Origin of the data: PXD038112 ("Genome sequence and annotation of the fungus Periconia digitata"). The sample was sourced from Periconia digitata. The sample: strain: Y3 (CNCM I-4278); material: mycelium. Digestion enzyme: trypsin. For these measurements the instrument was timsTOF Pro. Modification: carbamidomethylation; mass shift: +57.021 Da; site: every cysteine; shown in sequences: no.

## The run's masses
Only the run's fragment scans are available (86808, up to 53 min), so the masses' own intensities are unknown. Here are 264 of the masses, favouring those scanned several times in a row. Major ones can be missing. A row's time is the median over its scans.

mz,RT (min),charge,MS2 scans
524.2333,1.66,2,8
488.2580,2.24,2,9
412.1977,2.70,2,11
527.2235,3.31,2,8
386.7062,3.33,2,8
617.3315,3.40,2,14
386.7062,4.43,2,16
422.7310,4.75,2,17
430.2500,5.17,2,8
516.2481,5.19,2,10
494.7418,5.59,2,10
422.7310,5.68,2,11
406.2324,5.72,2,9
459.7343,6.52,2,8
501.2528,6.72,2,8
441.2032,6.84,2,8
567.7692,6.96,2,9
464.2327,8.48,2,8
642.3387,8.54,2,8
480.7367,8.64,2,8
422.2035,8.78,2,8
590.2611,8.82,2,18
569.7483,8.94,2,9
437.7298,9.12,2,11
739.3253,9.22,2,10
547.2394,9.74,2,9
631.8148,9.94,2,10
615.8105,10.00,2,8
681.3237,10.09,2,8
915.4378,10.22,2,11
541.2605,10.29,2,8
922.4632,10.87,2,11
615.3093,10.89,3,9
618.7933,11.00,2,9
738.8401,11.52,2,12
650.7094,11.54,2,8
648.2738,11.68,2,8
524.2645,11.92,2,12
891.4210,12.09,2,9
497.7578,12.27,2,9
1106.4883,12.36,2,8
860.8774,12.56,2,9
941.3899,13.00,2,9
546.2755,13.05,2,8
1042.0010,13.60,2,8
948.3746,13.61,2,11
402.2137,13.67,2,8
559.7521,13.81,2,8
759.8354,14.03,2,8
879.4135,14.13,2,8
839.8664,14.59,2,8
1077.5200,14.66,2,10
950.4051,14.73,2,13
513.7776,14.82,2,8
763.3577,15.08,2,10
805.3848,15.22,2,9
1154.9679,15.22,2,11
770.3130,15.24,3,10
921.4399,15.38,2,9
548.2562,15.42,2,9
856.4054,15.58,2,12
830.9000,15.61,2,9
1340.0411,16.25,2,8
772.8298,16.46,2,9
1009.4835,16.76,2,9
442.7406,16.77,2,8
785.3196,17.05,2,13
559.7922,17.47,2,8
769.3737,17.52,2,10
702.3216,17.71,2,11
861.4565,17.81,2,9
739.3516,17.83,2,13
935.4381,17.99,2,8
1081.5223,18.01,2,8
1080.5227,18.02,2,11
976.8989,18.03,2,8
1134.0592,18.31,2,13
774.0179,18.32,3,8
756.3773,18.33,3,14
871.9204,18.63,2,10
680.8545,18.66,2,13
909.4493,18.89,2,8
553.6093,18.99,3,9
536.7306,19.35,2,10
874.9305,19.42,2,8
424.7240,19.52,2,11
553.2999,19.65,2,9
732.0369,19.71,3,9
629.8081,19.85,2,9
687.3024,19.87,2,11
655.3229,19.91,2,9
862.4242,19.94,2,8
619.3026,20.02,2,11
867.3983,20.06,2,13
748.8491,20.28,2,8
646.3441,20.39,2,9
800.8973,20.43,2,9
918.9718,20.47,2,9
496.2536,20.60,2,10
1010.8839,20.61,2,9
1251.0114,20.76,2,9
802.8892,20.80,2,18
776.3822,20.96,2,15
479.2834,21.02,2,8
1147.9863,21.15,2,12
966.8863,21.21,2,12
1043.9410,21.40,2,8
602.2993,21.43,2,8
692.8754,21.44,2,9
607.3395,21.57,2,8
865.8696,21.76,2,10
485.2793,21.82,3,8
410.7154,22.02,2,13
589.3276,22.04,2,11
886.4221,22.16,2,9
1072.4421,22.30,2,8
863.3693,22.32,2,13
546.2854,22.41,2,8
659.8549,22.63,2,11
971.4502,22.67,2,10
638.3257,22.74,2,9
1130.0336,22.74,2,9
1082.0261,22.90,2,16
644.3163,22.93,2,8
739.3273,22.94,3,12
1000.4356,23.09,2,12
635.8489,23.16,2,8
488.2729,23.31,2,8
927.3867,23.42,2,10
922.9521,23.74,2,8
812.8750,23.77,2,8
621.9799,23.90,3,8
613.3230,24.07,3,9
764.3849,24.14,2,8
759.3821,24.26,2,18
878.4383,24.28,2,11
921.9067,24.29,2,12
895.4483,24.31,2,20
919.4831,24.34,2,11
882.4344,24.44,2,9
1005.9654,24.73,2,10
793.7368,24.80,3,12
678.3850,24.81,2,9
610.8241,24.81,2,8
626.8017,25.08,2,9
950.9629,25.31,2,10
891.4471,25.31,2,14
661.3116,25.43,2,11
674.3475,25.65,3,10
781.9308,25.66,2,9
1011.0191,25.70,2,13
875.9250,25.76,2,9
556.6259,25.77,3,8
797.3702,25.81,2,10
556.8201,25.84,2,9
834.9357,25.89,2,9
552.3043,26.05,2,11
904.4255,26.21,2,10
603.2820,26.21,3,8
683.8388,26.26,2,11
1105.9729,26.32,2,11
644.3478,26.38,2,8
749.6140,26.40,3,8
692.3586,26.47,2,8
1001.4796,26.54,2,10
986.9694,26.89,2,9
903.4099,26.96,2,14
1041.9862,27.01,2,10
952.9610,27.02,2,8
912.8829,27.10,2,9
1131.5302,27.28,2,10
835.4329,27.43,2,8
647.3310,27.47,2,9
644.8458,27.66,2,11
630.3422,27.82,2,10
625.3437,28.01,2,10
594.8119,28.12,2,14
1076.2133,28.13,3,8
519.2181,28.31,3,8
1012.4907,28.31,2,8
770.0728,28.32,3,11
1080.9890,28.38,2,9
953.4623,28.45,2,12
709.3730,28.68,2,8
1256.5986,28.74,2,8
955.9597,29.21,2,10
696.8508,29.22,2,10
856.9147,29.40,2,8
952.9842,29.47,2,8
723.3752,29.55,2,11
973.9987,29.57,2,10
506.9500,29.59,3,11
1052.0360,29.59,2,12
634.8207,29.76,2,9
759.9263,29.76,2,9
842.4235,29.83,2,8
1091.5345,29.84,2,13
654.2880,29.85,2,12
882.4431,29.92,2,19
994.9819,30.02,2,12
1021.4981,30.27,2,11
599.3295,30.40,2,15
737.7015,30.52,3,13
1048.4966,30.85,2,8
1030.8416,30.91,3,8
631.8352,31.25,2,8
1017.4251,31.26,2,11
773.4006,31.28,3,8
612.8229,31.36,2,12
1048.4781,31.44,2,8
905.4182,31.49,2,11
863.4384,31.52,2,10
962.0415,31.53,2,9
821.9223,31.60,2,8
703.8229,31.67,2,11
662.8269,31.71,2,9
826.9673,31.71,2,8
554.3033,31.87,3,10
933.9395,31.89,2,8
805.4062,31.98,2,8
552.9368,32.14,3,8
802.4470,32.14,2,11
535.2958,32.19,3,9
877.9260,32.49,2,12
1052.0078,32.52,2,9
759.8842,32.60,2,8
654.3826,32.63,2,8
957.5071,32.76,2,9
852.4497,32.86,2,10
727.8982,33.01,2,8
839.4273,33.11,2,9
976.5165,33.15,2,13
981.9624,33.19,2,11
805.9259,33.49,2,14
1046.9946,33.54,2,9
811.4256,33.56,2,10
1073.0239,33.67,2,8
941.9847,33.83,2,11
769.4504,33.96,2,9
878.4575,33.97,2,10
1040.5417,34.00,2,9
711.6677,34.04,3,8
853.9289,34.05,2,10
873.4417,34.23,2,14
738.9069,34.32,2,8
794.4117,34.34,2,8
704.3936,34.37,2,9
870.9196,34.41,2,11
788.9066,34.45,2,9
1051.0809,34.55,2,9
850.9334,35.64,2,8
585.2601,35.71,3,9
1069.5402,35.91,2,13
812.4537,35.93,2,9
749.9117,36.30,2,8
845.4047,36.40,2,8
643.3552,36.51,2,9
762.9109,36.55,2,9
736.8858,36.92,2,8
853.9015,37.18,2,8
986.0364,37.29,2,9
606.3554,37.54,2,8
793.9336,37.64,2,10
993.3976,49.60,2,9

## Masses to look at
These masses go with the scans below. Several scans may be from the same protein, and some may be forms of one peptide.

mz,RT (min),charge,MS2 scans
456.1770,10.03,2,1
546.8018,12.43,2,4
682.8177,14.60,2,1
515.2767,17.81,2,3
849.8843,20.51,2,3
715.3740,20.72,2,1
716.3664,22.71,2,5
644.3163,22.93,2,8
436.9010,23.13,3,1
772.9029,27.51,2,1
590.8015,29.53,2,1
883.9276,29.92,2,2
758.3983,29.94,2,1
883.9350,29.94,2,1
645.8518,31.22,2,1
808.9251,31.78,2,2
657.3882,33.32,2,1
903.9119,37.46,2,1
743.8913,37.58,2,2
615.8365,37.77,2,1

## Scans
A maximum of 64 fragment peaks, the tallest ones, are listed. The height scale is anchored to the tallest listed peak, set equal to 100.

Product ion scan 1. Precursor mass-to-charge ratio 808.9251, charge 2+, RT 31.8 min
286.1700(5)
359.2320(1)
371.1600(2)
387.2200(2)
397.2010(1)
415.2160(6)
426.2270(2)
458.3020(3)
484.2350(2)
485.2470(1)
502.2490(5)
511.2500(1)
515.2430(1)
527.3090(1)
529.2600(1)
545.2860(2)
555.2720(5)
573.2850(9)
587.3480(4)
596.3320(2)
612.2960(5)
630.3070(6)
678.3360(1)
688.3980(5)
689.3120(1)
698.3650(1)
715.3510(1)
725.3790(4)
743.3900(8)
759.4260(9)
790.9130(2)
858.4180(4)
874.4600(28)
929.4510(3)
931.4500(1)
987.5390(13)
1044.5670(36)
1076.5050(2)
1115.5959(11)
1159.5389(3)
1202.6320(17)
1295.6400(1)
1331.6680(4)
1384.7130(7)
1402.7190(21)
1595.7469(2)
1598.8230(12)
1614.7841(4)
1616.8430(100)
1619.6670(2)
First choice: TLAESAGLDATEVLAR, 99%
Peak annotations: 359.2320 y3 +LAR, 458.3020 y4 +V, 587.3480 y5 +E, 688.3980 y6 +T, 759.4260 y7 +A, 874.4600 y8 +D, 987.5390 y9 +L, 1044.5670 y10 +G, 1115.5959 y11 +A, 1202.6320 y12 +S, 1331.6680 y13 +E, 1402.7190 y14 +A, 286.1700 b3 +TLA, 415.2160 b4 +E, 502.2490 b5 +S, 573.2850 b6 +A, 630.3070 b7 +G, 743.3900 b8 +L, 858.4180 b9 +D, 929.4510 b10 +A, 1159.5389 b12 +TE, 1384.7130 y14-H2O, 397.2010 b4-H2O, 484.2350 b5-H2O, 555.2720 b6-H2O, 612.2960 b7-H2O, 725.3790 b8-H2O, 387.2200 a4, 545.2860 a6, 1616.8430 parent

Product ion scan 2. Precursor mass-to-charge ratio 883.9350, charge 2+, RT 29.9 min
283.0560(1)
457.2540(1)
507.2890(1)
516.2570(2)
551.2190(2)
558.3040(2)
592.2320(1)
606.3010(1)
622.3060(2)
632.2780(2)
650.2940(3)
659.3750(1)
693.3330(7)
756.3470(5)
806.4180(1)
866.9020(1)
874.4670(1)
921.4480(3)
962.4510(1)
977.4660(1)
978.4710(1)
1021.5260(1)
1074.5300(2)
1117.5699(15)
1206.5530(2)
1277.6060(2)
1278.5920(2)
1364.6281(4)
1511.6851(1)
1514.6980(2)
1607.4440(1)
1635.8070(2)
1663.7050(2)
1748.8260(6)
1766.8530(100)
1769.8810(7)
First choice: VGVFSCPVDISQTETK, 99%
Peak annotations: 606.3010 y5, 693.3330 y6 +S, 806.4180 y7 +I, 921.4480 y8 +D, 1117.5699 y10 +PV, 1277.6060 y11 +C, 1364.6281 y12 +S, 1511.6851 y13 +F, 756.3470 y13^2, 650.2940 b6, 1074.5300 b10, 632.2780 b6-H2O, 1766.8530 parent

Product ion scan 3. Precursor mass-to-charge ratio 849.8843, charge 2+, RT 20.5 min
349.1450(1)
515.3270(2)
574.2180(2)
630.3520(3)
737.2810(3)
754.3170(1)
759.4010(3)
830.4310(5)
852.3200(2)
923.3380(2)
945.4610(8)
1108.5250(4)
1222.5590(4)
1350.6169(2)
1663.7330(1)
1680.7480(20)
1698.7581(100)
First choice: QGYQNYDAEDGAVIR, 99%
Peak annotations: 515.3270 y5, 630.3520 y6 +D, 759.4010 y7 +E, 830.4310 y8 +A, 945.4610 y9 +D, 1108.5250 y10 +Y, 1222.5590 y11 +N, 1350.6169 y12 +Q, 349.1450 b3 +QGY, 754.3170 b6 +QNY, 574.2180 b5-NH3, 737.2810 b6-NH3, 852.3200 b7-NH3, 923.3380 b8-NH3, 1698.7581 parent

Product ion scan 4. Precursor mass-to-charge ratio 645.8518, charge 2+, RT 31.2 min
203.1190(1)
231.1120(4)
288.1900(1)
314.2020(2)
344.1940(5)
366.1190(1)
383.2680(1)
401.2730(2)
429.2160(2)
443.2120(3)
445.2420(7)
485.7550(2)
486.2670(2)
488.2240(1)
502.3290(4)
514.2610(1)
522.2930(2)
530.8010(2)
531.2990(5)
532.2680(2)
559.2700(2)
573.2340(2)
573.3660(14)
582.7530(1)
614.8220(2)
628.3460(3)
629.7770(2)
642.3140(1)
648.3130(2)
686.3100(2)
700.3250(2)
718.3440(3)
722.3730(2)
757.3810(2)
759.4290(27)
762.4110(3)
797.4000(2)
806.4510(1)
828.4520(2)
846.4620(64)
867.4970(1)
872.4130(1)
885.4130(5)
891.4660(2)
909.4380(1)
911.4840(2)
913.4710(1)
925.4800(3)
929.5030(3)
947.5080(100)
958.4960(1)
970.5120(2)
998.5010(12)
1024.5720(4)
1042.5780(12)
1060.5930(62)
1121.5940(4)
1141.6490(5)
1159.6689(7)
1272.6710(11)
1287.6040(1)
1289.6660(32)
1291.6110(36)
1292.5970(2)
First choice: MVLTSDAATILR, 99%
Peak annotations: 502.3290 y4, 573.3660 y5 +A, 759.4290 y7 +DA, 846.4620 y8 +S, 947.5080 y9 +T, 1060.5930 y10 +L, 530.8010 y10^2, 1159.6689 y11 +V, 231.1120 b2 +MV, 344.1940 b3 +L, 445.2420 b4 +T, 532.2680 b5 +S, 718.3440 b7 +DA, 828.4520 y8-H2O, 929.5030 y9-H2O, 1042.5780 y10-H2O, 522.2930 y10-NH3^2, 1141.6490 y11-H2O, 514.2610 b5-H2O, 700.3250 b7-H2O, 872.4130 b9-H2O, 203.1190 a2, 314.2020 int VLT

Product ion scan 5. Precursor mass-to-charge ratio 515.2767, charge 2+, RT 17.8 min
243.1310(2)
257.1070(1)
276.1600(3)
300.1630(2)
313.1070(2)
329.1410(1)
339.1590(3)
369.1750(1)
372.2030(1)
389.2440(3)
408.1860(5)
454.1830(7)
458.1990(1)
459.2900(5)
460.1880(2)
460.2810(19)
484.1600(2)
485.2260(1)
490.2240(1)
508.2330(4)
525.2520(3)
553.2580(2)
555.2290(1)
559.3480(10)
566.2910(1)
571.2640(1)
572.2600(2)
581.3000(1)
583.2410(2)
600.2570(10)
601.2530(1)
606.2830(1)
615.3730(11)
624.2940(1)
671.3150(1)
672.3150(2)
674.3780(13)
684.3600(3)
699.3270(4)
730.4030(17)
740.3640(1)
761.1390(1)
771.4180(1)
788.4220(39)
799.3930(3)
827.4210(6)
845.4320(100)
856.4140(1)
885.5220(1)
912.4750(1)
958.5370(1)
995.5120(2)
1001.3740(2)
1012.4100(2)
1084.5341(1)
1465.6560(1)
First choice: AIDDGVNVVK, 99%
Peak annotations: 459.2900 y4, 615.3730 y6 +GV, 730.4030 y7 +D, 845.4320 y8 +D, 958.5370 y9 +I, 571.2640 b6, 827.4210 y8-H2O, 454.1830 b5-H2O, 553.2580 b6-H2O

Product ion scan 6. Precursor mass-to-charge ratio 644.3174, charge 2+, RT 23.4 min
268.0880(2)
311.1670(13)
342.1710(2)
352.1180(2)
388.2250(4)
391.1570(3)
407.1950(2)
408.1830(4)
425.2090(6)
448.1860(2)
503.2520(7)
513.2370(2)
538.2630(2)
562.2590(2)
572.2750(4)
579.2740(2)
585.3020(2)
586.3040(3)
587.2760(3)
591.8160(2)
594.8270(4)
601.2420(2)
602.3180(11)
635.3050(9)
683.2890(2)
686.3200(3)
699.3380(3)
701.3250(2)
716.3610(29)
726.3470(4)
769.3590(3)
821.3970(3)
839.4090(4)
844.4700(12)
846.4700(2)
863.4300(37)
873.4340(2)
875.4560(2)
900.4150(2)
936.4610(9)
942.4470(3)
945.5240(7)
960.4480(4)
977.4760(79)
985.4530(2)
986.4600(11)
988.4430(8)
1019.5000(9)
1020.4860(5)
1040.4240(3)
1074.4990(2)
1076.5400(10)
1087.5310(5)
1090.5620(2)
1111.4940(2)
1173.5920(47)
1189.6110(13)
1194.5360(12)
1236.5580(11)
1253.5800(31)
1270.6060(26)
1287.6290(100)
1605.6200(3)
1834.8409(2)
First choice: NPVNFNVDNVR, 99%
Peak annotations: 388.2250 y3 +NVR, 503.2520 y4 +D, 602.3180 y5 +V, 716.3610 y6 +N, 863.4300 y7 +F, 977.4760 y8 +N, 1076.5400 y9 +V, 1173.5920 y10 +P, 311.1670 b3 +NPV, 425.2090 b4 +N, 572.2750 b5 +F, 686.3200 b6 +N, 900.4150 b8 +VD, 585.3020 y5-NH3, 699.3380 y6-NH3, 960.4480 y8-NH3, 407.1950 b4-H2O, 408.1830 b4-NH3, 635.3050 parent-H2O^2, 1287.6290 parent

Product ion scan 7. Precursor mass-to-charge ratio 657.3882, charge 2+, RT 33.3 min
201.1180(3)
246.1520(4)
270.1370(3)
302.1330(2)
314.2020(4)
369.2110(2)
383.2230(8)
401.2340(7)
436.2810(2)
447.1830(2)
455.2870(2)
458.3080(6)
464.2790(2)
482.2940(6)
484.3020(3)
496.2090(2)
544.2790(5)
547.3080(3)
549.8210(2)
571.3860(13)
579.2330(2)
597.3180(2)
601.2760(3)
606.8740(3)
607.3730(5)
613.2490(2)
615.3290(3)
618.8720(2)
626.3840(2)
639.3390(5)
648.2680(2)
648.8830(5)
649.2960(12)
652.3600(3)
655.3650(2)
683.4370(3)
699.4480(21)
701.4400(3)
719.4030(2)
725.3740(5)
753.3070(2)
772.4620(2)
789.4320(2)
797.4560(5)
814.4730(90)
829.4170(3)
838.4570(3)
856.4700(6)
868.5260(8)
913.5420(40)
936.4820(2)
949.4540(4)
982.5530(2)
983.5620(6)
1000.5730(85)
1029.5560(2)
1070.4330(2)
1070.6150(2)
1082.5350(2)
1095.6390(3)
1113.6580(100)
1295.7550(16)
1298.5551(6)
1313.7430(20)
First choice: TVLSVDQIIVAR, 99%
Peak annotations: 246.1520 y2 +AR, 458.3080 y4 +IV, 571.3860 y5 +I, 699.4480 y6 +Q, 814.4730 y7 +D, 913.5420 y8 +V, 1000.5730 y9 +S, 1113.6580 y10 +L, 606.8740 y11^2 +V, 314.2020 b3 +TVL, 401.2340 b4 +S, 615.3290 b6 +VD, 856.4700 b8 +QI, 797.4560 y7-NH3, 982.5530 y9-H2O, 983.5620 y9-NH3, 1095.6390 y10-H2O, 383.2230 b4-H2O, 482.2940 b5-H2O, 597.3180 b6-H2O, 725.3740 b7-H2O, 838.4570 b8-H2O, 648.8830 parent-NH3^2, 302.1330 int SVD

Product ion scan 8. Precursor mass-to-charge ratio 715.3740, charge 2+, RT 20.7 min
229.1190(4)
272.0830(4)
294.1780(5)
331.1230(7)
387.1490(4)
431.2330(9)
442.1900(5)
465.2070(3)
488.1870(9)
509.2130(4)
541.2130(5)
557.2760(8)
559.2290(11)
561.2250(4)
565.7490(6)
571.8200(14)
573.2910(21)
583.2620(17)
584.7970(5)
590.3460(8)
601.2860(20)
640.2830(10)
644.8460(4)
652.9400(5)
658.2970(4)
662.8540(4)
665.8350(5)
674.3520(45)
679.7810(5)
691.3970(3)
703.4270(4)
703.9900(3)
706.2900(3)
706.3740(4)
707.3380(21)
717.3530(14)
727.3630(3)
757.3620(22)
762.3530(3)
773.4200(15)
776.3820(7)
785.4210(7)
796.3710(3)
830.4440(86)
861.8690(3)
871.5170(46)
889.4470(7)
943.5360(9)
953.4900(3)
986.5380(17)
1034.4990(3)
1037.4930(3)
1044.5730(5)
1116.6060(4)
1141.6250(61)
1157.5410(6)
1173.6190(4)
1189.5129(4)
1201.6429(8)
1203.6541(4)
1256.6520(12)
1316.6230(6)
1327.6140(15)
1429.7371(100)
First choice: VESQDPALLSATAK, 90%
Peak annotations: 590.3460 y6, 703.4270 y7 +L, 871.5170 y9 +PA, 986.5380 y10 +D, 1201.6429 y12 +SQ, 665.8350 y13^2 +E, 229.1190 b2 +VE, 559.2290 b5 +SQD, 953.4900 b9, 541.2130 b5-H2O, 706.3740 parent-H2O^2, 1429.7371 parent
Likely interfering peptide: SSDPTIGVGSVAAGGR (2+), giving 387.1490 b4, 431.2330 y5, 658.2970 b7, 674.3520 y8, 757.3620 b8, 773.4200 y9, 830.4440 y10, 1044.5730 y12, 1141.6250 y13, 1256.6520 y14

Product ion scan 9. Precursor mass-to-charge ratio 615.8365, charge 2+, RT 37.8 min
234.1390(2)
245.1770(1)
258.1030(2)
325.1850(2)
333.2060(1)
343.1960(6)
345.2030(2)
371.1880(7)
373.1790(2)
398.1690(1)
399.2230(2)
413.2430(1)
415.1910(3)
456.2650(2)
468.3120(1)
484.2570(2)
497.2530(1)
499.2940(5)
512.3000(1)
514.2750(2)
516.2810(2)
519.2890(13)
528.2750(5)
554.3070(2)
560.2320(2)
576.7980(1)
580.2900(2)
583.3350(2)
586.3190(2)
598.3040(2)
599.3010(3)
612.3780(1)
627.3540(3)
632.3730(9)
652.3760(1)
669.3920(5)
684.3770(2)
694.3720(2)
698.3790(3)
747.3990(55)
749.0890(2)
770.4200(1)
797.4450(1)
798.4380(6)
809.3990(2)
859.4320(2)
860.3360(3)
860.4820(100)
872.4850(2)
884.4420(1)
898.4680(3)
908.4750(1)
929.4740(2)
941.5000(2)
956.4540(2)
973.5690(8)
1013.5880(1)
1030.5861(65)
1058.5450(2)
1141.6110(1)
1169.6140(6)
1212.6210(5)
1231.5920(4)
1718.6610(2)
First choice: AEGILDLWVSK, 99%
Peak annotations: 519.2890 y4, 632.3730 y5 +L, 747.3990 y6 +D, 860.4820 y7 +L, 973.5690 y8 +I, 1030.5861 y9 +G, 371.1880 b4, 599.3010 b6 +LD, 898.4680 b8 +LW, 1141.6110 y10-H2O, 694.3720 b7-H2O, 343.1960 a4, 399.2230 int GILD, 528.2750 int LDLW

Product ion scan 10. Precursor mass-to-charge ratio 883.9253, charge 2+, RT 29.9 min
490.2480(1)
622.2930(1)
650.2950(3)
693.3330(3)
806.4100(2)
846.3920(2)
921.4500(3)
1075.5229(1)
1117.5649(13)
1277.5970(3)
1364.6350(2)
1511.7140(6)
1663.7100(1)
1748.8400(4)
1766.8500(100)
The same precursor as scan 2 and at about the same time. Recurring here: scan 2's b6, y6, y7, y8, y10, y11, y12 and y13.
First choice: VGVFSCPVDISQTETK, 90%
Peak annotations: 693.3330 y6, 806.4100 y7 +I, 921.4500 y8 +D, 1117.5649 y10 +PV, 1277.5970 y11 +C, 1364.6350 y12 +S, 1511.7140 y13 +F, 650.2950 b6, 1766.8500 parent

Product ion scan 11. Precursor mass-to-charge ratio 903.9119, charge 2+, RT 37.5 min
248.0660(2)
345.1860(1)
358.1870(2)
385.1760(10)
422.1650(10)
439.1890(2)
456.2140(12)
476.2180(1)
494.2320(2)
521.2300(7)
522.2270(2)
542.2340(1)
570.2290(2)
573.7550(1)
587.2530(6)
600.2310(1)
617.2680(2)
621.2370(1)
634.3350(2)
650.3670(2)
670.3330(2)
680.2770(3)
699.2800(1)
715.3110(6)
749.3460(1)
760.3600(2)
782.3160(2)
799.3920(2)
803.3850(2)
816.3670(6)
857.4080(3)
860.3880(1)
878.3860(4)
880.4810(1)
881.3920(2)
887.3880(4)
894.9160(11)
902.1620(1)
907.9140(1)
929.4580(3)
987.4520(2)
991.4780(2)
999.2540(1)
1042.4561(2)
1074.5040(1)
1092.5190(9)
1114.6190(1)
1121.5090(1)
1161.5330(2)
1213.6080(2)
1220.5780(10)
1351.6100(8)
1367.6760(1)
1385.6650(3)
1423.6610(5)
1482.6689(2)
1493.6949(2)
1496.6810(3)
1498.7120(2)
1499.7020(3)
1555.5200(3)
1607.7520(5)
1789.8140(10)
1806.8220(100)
First choice: AQNAAMQTLEDLVCDK, 99%
Peak annotations: 422.1650 y3 +CDK, 521.2300 y4 +V, 634.3350 y5 +L, 749.3460 y6 +D, 878.3860 y7 +E, 991.4780 y8 +L, 1092.5190 y9 +T, 1220.5780 y10 +Q, 1351.6100 y11 +M, 1493.6949 y13 +AA, 1607.7520 y14 +N, 385.1760 b4, 456.2140 b5 +A, 587.2530 b6 +M, 715.3110 b7 +Q, 816.3670 b8 +T, 929.4580 b9 +L, 1385.6650 b13, 860.3880 y7-H2O, 1074.5040 y9-H2O, 439.1890 b5-NH3, 570.2290 b6-NH3, 1367.6760 b13-H2O, 894.9160 parent-H2O^2, 1806.8220 parent

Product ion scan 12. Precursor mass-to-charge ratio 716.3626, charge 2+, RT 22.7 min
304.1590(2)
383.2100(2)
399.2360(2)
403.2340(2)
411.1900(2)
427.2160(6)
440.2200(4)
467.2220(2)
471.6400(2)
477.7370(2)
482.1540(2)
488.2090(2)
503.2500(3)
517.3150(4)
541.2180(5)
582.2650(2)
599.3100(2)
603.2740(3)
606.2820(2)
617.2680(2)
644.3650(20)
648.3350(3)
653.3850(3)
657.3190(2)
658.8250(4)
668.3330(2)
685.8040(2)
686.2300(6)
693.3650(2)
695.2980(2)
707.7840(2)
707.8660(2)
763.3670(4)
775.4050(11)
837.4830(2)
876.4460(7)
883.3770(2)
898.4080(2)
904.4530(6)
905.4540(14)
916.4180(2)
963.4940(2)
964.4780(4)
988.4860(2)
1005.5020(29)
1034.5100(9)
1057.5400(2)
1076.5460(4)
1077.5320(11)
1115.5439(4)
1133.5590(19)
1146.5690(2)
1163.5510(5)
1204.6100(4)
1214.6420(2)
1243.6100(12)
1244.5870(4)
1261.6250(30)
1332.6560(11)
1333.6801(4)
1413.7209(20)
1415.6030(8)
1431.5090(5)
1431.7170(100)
First choice: VAGAGATEMQLVER, 99%
Peak annotations: 304.1590 y2 +ER, 403.2340 y3 +V, 644.3650 y5 +QL, 775.4050 y6 +M, 904.4530 y7 +E, 1005.5020 y8 +T, 503.2500 y8^2, 1076.5460 y9 +A, 1133.5590 y10 +G, 1204.6100 y11 +A, 1261.6250 y12 +G, 1332.6560 y13 +A, 657.3190 b8, 916.4180 b10 +MQ, 988.4860 y8-NH3, 1115.5439 y10-H2O, 1243.6100 y12-H2O, 1244.5870 y12-NH3, 898.4080 b10-H2O, 707.8660 parent-NH3^2, 1431.7170 parent

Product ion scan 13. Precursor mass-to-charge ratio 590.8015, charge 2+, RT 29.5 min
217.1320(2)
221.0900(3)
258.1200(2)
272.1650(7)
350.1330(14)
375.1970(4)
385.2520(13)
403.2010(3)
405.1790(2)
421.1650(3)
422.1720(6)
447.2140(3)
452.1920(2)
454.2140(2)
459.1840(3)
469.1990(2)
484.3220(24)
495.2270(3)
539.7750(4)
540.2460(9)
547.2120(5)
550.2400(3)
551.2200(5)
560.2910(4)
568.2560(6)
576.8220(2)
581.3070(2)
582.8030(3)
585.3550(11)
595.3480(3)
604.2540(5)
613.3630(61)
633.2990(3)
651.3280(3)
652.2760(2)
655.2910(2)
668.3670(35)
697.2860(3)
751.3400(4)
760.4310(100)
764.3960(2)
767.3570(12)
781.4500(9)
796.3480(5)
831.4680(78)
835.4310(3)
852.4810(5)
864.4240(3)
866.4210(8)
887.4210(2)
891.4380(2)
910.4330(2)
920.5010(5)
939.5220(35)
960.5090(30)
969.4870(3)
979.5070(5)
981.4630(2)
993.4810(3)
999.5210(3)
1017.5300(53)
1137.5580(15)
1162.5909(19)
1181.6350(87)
First choice: YGEAFEVIPR, 99%
Peak annotations: 385.2520 y3 +IPR, 484.3220 y4 +V, 613.3630 y5 +E, 760.4310 y6 +F, 831.4680 y7 +A, 960.5090 y8 +E, 1017.5300 y9 +G, 221.0900 b2 +YG, 350.1330 b3 +E, 421.1650 b4 +A, 796.3480 b7 +FEV, 595.3480 y5-H2O, 999.5210 y9-H2O

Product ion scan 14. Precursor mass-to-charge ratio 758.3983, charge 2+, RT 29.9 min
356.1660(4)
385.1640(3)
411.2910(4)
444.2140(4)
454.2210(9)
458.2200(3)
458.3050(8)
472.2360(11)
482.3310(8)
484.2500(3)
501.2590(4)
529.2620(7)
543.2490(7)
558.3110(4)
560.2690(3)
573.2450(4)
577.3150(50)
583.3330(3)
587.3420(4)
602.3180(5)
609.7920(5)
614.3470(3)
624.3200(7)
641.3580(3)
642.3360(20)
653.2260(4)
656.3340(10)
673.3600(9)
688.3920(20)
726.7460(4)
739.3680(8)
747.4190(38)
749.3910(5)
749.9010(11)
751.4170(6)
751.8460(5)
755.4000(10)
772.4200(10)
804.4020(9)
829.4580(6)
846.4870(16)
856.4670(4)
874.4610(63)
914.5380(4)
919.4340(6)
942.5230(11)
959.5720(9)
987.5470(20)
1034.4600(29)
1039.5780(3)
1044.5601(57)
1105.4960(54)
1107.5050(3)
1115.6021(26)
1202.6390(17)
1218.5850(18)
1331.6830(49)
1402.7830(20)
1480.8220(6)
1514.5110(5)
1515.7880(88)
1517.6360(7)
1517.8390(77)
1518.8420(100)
Relative to scan 1, this peptide measures about 101.05 Da lighter. The peaks in common include that scan's y5, y6, y8, y9, y10, y11, y12 and y13. Shifted by that mass: that scan's b6 to 472.2360 (b5 here), b7 to 529.2620 (b6 here), b8 to 642.3360 (b7 here).
First choice: LAESAGLDATEVLAR, 99%
Peak annotations: 458.3050 y4, 587.3420 y5 +E, 688.3920 y6 +T, 874.4610 y8 +DA, 987.5470 y9 +L, 1044.5601 y10 +G, 1115.6021 y11 +A, 558.3110 y11^2, 1202.6390 y12 +S, 1331.6830 y13 +E, 472.2360 b5, 529.2620 b6 +G, 642.3360 b7 +L, 856.4670 y8-H2O, 454.2210 b5-H2O, 739.3680 b8-H2O, 614.3470 a7, 749.3910 parent-H2O^2, 749.9010 parent-NH3^2, 1515.7880 parent

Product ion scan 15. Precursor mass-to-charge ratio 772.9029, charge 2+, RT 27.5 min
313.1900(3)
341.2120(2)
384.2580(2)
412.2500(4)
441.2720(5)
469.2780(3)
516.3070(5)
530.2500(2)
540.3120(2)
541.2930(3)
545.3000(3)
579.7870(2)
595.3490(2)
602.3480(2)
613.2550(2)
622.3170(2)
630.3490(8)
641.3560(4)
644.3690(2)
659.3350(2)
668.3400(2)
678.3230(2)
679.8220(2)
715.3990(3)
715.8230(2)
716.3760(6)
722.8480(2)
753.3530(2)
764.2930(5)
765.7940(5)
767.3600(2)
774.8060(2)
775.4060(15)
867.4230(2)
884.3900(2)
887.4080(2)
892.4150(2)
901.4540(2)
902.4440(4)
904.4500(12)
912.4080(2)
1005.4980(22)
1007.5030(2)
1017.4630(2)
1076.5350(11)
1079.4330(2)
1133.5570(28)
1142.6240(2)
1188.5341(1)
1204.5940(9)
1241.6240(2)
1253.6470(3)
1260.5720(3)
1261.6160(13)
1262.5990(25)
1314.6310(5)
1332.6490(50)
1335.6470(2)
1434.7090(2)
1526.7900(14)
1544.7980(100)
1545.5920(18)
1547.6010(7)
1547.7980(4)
Compared with scan 12, the neutral mass is about 113.08 Da heavier. Shared peaks include scan 12's y6, y7, y8, y9, y10, y11, y12 and y13. Moved by the same mass: that scan's y3 to 516.3070 (y4 here).
First choice: LVAGAGATEMQLVER, 99%
Peak annotations: 516.3070 y4, 644.3690 y5 +Q, 775.4060 y6 +M, 904.4500 y7 +E, 1005.4980 y8 +T, 1076.5350 y9 +A, 1133.5570 y10 +G, 1204.5940 y11 +A, 1261.6160 y12 +G, 1332.6490 y13 +A, 341.2120 b4, 412.2500 b5 +A, 469.2780 b6 +G, 540.3120 b7 +A, 641.3560 b8 +T, 1314.6310 y13-H2O, 384.2580 a5, 1544.7980 parent

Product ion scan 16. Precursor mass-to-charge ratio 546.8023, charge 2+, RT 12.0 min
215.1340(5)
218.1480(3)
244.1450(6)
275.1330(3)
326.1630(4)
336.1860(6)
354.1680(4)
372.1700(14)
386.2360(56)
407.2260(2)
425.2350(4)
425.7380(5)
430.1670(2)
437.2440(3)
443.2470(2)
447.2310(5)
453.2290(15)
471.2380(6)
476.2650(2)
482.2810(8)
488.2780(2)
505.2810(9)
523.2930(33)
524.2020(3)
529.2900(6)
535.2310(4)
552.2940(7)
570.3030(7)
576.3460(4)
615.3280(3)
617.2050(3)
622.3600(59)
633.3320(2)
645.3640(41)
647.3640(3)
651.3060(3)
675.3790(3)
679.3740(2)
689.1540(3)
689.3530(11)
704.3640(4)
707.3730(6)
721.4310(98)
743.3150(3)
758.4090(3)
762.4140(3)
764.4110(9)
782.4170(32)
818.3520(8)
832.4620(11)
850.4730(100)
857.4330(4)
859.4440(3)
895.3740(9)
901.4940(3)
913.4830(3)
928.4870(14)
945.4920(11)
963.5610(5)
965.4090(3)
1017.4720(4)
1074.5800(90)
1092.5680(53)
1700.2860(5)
First choice: ELEVVHPAAK, 99%
Peak annotations: 218.1480 y2 +AK, 386.2360 y4 +PA, 523.2930 y5 +H, 622.3600 y6 +V, 721.4310 y7 +V, 850.4730 y8 +E, 425.7380 y8^2, 963.5610 y9 +L, 482.2810 y9^2, 372.1700 b3 +ELE, 471.2380 b4 +V, 570.3030 b5 +V, 707.3730 b6 +H, 832.4620 y8-H2O, 354.1680 b3-H2O, 453.2290 b4-H2O, 552.2940 b5-H2O, 689.3530 b6-H2O, 857.4330 b8-H2O, 928.4870 b9-H2O, 215.1340 a2, 443.2470 a4, 679.3740 a6

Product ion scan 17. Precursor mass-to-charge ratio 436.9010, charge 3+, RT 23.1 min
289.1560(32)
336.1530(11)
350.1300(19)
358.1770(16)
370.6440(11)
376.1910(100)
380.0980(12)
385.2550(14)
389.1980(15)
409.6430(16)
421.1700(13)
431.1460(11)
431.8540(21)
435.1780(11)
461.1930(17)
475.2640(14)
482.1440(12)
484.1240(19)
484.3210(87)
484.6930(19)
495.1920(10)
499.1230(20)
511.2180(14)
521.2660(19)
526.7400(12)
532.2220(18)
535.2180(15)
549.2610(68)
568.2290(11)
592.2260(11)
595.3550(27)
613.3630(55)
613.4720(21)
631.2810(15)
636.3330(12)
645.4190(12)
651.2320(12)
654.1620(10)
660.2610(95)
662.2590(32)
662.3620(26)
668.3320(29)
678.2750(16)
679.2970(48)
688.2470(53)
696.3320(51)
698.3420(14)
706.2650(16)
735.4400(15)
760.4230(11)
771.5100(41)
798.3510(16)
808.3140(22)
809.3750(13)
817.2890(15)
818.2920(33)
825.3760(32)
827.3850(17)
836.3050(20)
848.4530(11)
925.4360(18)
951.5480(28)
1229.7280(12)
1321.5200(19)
Compared with scan 13, this peptide measures about 128.09 Da heavier. The peaks in common include that scan's y3, y4, y5 and y6. Shifted by that mass: scan 13's b4 to 549.2610 (b5 here).
First choice: KYGEAFEVIPR, 90%
Peak annotations: 385.2550 y3 +IPR, 484.3210 y4 +V, 613.3630 y5 +E, 760.4230 y6 +F, 549.2610 b5, 696.3320 b6 +F, 825.3760 b7 +E, 595.3550 y5-H2O, 461.1930 b4-NH3, 679.2970 b6-NH3, 521.2660 a5, 668.3320 a6, 350.1300 int YGE, 421.1700 int YGEA

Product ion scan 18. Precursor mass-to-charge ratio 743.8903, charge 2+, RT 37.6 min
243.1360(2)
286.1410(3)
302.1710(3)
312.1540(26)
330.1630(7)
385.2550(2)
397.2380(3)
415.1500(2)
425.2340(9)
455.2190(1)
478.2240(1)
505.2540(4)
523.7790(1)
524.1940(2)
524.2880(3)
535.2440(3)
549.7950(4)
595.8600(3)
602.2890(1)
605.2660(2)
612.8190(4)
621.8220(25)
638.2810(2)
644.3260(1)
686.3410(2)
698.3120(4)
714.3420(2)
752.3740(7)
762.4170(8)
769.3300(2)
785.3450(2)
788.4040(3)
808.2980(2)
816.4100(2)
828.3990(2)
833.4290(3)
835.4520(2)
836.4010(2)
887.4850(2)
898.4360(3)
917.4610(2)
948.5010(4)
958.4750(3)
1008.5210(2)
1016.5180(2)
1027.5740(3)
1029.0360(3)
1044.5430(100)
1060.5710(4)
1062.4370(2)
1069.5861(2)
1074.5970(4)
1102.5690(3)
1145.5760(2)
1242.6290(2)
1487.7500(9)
First choice: [+42.0106]-SLSIPNAPNSGLFK, 30%
Peak annotations: 762.4170 y7, 1044.5430 y10 +PNA, 243.1360 b2 +[+42.0106]-SL, 330.1630 b3 +S, 816.4100 y8-NH3, 312.1540 b3-H2O, 425.2340 b4-H2O, 302.1710 a3

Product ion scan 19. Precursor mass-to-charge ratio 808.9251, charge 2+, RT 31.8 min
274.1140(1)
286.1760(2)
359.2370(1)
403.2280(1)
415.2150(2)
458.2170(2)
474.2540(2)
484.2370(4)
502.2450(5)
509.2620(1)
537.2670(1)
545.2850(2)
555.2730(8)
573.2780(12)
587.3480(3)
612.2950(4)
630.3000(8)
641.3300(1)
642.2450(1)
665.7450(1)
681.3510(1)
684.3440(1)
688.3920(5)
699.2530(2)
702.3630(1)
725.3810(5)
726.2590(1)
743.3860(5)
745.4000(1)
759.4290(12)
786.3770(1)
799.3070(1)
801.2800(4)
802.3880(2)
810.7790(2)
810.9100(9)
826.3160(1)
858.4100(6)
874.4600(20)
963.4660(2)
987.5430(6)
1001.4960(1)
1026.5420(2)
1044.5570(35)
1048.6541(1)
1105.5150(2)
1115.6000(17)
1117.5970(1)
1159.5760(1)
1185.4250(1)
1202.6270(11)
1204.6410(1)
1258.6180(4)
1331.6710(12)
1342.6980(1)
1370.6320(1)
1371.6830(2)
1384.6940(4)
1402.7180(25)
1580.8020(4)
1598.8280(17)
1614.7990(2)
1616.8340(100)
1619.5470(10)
Same precursor as scan 1 and at about the same time. The peaks in common include that scan's y7, y8, y9, y10, y11, y12, y13 and y14.
First choice: TLAESAGLDATEVLAR, 99%
Peak annotations: 359.2370 y3 +LAR, 587.3480 y5 +EV, 688.3920 y6 +T, 759.4290 y7 +A, 874.4600 y8 +D, 987.5430 y9 +L, 1044.5570 y10 +G, 1115.6000 y11 +A, 1202.6270 y12 +S, 1331.6710 y13 +E, 1402.7180 y14 +A, 286.1760 b3 +TLA, 415.2150 b4 +E, 502.2450 b5 +S, 573.2780 b6 +A, 630.3000 b7 +G, 743.3860 b8 +L, 858.4100 b9 +D, 1258.6180 b13, 1371.6830 b14 +L, 1026.5420 y10-H2O, 1384.6940 y14-H2O, 484.2370 b5-H2O, 555.2730 b6-H2O, 612.2950 b7-H2O, 725.3810 b8-H2O, 474.2540 a5, 545.2850 a6, 1616.8340 parent

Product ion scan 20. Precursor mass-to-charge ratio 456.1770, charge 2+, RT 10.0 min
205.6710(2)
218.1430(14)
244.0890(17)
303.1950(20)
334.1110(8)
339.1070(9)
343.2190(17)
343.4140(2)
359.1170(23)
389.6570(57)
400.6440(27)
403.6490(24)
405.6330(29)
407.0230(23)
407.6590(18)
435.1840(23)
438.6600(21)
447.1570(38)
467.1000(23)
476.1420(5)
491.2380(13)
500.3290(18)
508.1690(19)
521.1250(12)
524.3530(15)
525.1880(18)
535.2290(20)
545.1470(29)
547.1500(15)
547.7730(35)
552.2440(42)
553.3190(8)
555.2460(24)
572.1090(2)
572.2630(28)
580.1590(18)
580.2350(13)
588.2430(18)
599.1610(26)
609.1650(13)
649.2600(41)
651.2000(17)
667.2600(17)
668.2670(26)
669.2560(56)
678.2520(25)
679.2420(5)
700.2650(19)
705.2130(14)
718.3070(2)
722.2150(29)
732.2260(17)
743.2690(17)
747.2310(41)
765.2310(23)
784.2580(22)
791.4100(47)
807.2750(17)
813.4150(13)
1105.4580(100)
First choice: none found

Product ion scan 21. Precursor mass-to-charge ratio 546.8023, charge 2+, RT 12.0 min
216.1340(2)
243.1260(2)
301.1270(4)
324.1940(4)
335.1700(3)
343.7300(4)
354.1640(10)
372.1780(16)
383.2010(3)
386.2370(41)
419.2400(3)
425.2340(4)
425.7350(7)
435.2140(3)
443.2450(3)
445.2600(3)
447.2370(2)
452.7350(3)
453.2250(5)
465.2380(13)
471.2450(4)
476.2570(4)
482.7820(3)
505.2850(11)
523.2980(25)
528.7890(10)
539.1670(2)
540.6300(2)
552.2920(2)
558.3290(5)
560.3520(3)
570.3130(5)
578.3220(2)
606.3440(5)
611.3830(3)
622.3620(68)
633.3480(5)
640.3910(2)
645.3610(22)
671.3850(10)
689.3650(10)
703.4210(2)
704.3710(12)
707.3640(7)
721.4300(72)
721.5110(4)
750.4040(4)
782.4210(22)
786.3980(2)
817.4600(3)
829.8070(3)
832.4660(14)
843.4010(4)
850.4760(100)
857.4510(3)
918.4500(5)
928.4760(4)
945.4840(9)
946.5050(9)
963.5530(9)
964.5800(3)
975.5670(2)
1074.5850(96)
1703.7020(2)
Same precursor as scan 16 and at about the same time. The peaks in common include that scan's b6, y4, y5, y6, y7, y8, y8^2 and y9.
First choice: ELEVVHPAAK, 99%
Peak annotations: 386.2370 y4, 523.2980 y5 +H, 622.3620 y6 +V, 721.4300 y7 +V, 850.4760 y8 +E, 425.7350 y8^2, 963.5530 y9 +L, 372.1780 b3 +ELE, 471.2450 b4 +V, 570.3130 b5 +V, 707.3640 b6 +H, 946.5050 b9 +PAA, 832.4660 y8-H2O, 354.1640 b3-H2O, 552.2920 b5-H2O, 689.3650 b6-H2O, 857.4510 b8-H2O, 928.4760 b9-H2O, 443.2450 a4

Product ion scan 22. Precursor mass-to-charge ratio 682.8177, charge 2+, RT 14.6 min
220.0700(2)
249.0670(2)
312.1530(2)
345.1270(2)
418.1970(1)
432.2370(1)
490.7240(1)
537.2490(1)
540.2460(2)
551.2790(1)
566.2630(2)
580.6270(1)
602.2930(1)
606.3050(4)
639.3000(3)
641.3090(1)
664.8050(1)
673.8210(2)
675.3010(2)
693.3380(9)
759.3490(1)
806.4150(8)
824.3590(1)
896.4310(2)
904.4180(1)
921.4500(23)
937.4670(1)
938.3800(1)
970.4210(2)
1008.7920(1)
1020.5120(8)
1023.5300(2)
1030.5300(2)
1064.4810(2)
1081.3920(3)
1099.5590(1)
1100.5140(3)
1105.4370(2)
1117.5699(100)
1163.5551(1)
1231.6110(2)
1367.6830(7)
Against scan 10, the neutral mass is about 402.22 Da lighter. Recurring here: that scan's y6, y7, y8 and y10.
First choice: SCPVDISQTETK, 99%
Peak annotations: 606.3050 y5, 693.3380 y6 +S, 806.4150 y7 +I, 921.4500 y8 +D, 1020.5120 y9 +V, 1117.5699 y10 +P, 639.3000 y11^2 +C, 345.1270 b3 +SCP, 759.3490 b7, 904.4180 y8-NH3, 1099.5590 y10-H2O, 970.4210 b9-H2O, 673.8210 parent-H2O^2, 312.1530 int PVD

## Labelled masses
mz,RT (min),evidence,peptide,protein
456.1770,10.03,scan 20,unassigned,-
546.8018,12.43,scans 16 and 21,ELEVVHPAAK,T-complex protein 1 subunit theta (A0A9W4XVG0)
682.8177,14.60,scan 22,SCPVDISQTETK,T-complex protein 1 subunit theta (A0A9W4XVG0)
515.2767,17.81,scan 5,AIDDGVNVVK,T-complex protein 1 subunit theta (A0A9W4XVG0)
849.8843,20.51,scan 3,QGYQNYDAEDGAVIR,T-complex protein 1 subunit theta (A0A9W4XVG0)
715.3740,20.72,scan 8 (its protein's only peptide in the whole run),VESQDPALLSATAK,RAVE subunit 2/Rogdi (A0A9W4UHJ3) (rests on one peptide)
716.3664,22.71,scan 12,VAGAGATEMQLVER,T-complex protein 1 subunit theta (A0A9W4XVG0)
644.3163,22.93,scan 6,NPVNFNVDNVR,T-complex protein 1 subunit theta (A0A9W4XVG0)
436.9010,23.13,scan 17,KYGEAFEVIPR,T-complex protein 1 subunit theta (A0A9W4XVG0)
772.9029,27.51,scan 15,LVAGAGATEMQLVER,T-complex protein 1 subunit theta (A0A9W4XVG0)
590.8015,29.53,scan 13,YGEAFEVIPR,T-complex protein 1 subunit theta (A0A9W4XVG0)
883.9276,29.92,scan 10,VGVFSCPVDISQTETK,T-complex protein 1 subunit theta (A0A9W4XVG0)
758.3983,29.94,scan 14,LAESAGLDATEVLAR,T-complex protein 1 subunit theta (A0A9W4XVG0)
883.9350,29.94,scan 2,VGVFSCPVDISQTETK,T-complex protein 1 subunit theta (A0A9W4XVG0)
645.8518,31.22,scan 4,MVLTSDAATILR,T-complex protein 1 subunit theta (A0A9W4XVG0)
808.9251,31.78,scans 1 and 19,TLAESAGLDATEVLAR,T-complex protein 1 subunit theta (A0A9W4XVG0)
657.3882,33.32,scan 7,TVLSVDQIIVAR,T-complex protein 1 subunit theta (A0A9W4XVG0)
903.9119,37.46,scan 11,AQNAAMQTLEDLVCDK,T-complex protein 1 subunit theta (A0A9W4XVG0)
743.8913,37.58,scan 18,[+42.0106]-SLSIPNAPNSGLFK (only a guess),"T-complex protein 1 subunit theta (A0A9W4XVG0), if the peptide is right"
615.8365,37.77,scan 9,AEGILDLWVSK,T-complex protein 1 subunit theta (A0A9W4XVG0)

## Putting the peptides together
- Scans 1, 2, 3, 4, 5, 6, 7, 9, 10, 11, 12, 13, 14, 15, 16, 17, 19, 21 and 22: 16 peptides of T-complex protein 1 subunit theta (PDIGIT_LOCUS7537, A0A9W4XVG0). These scans cover residues 16-30, 62-83, 134-149, 193-203, 239-254, 391-400, 408-422, 440-466, 502-512 and 525-536 of its 556 residues. Scan 18 may belong here too.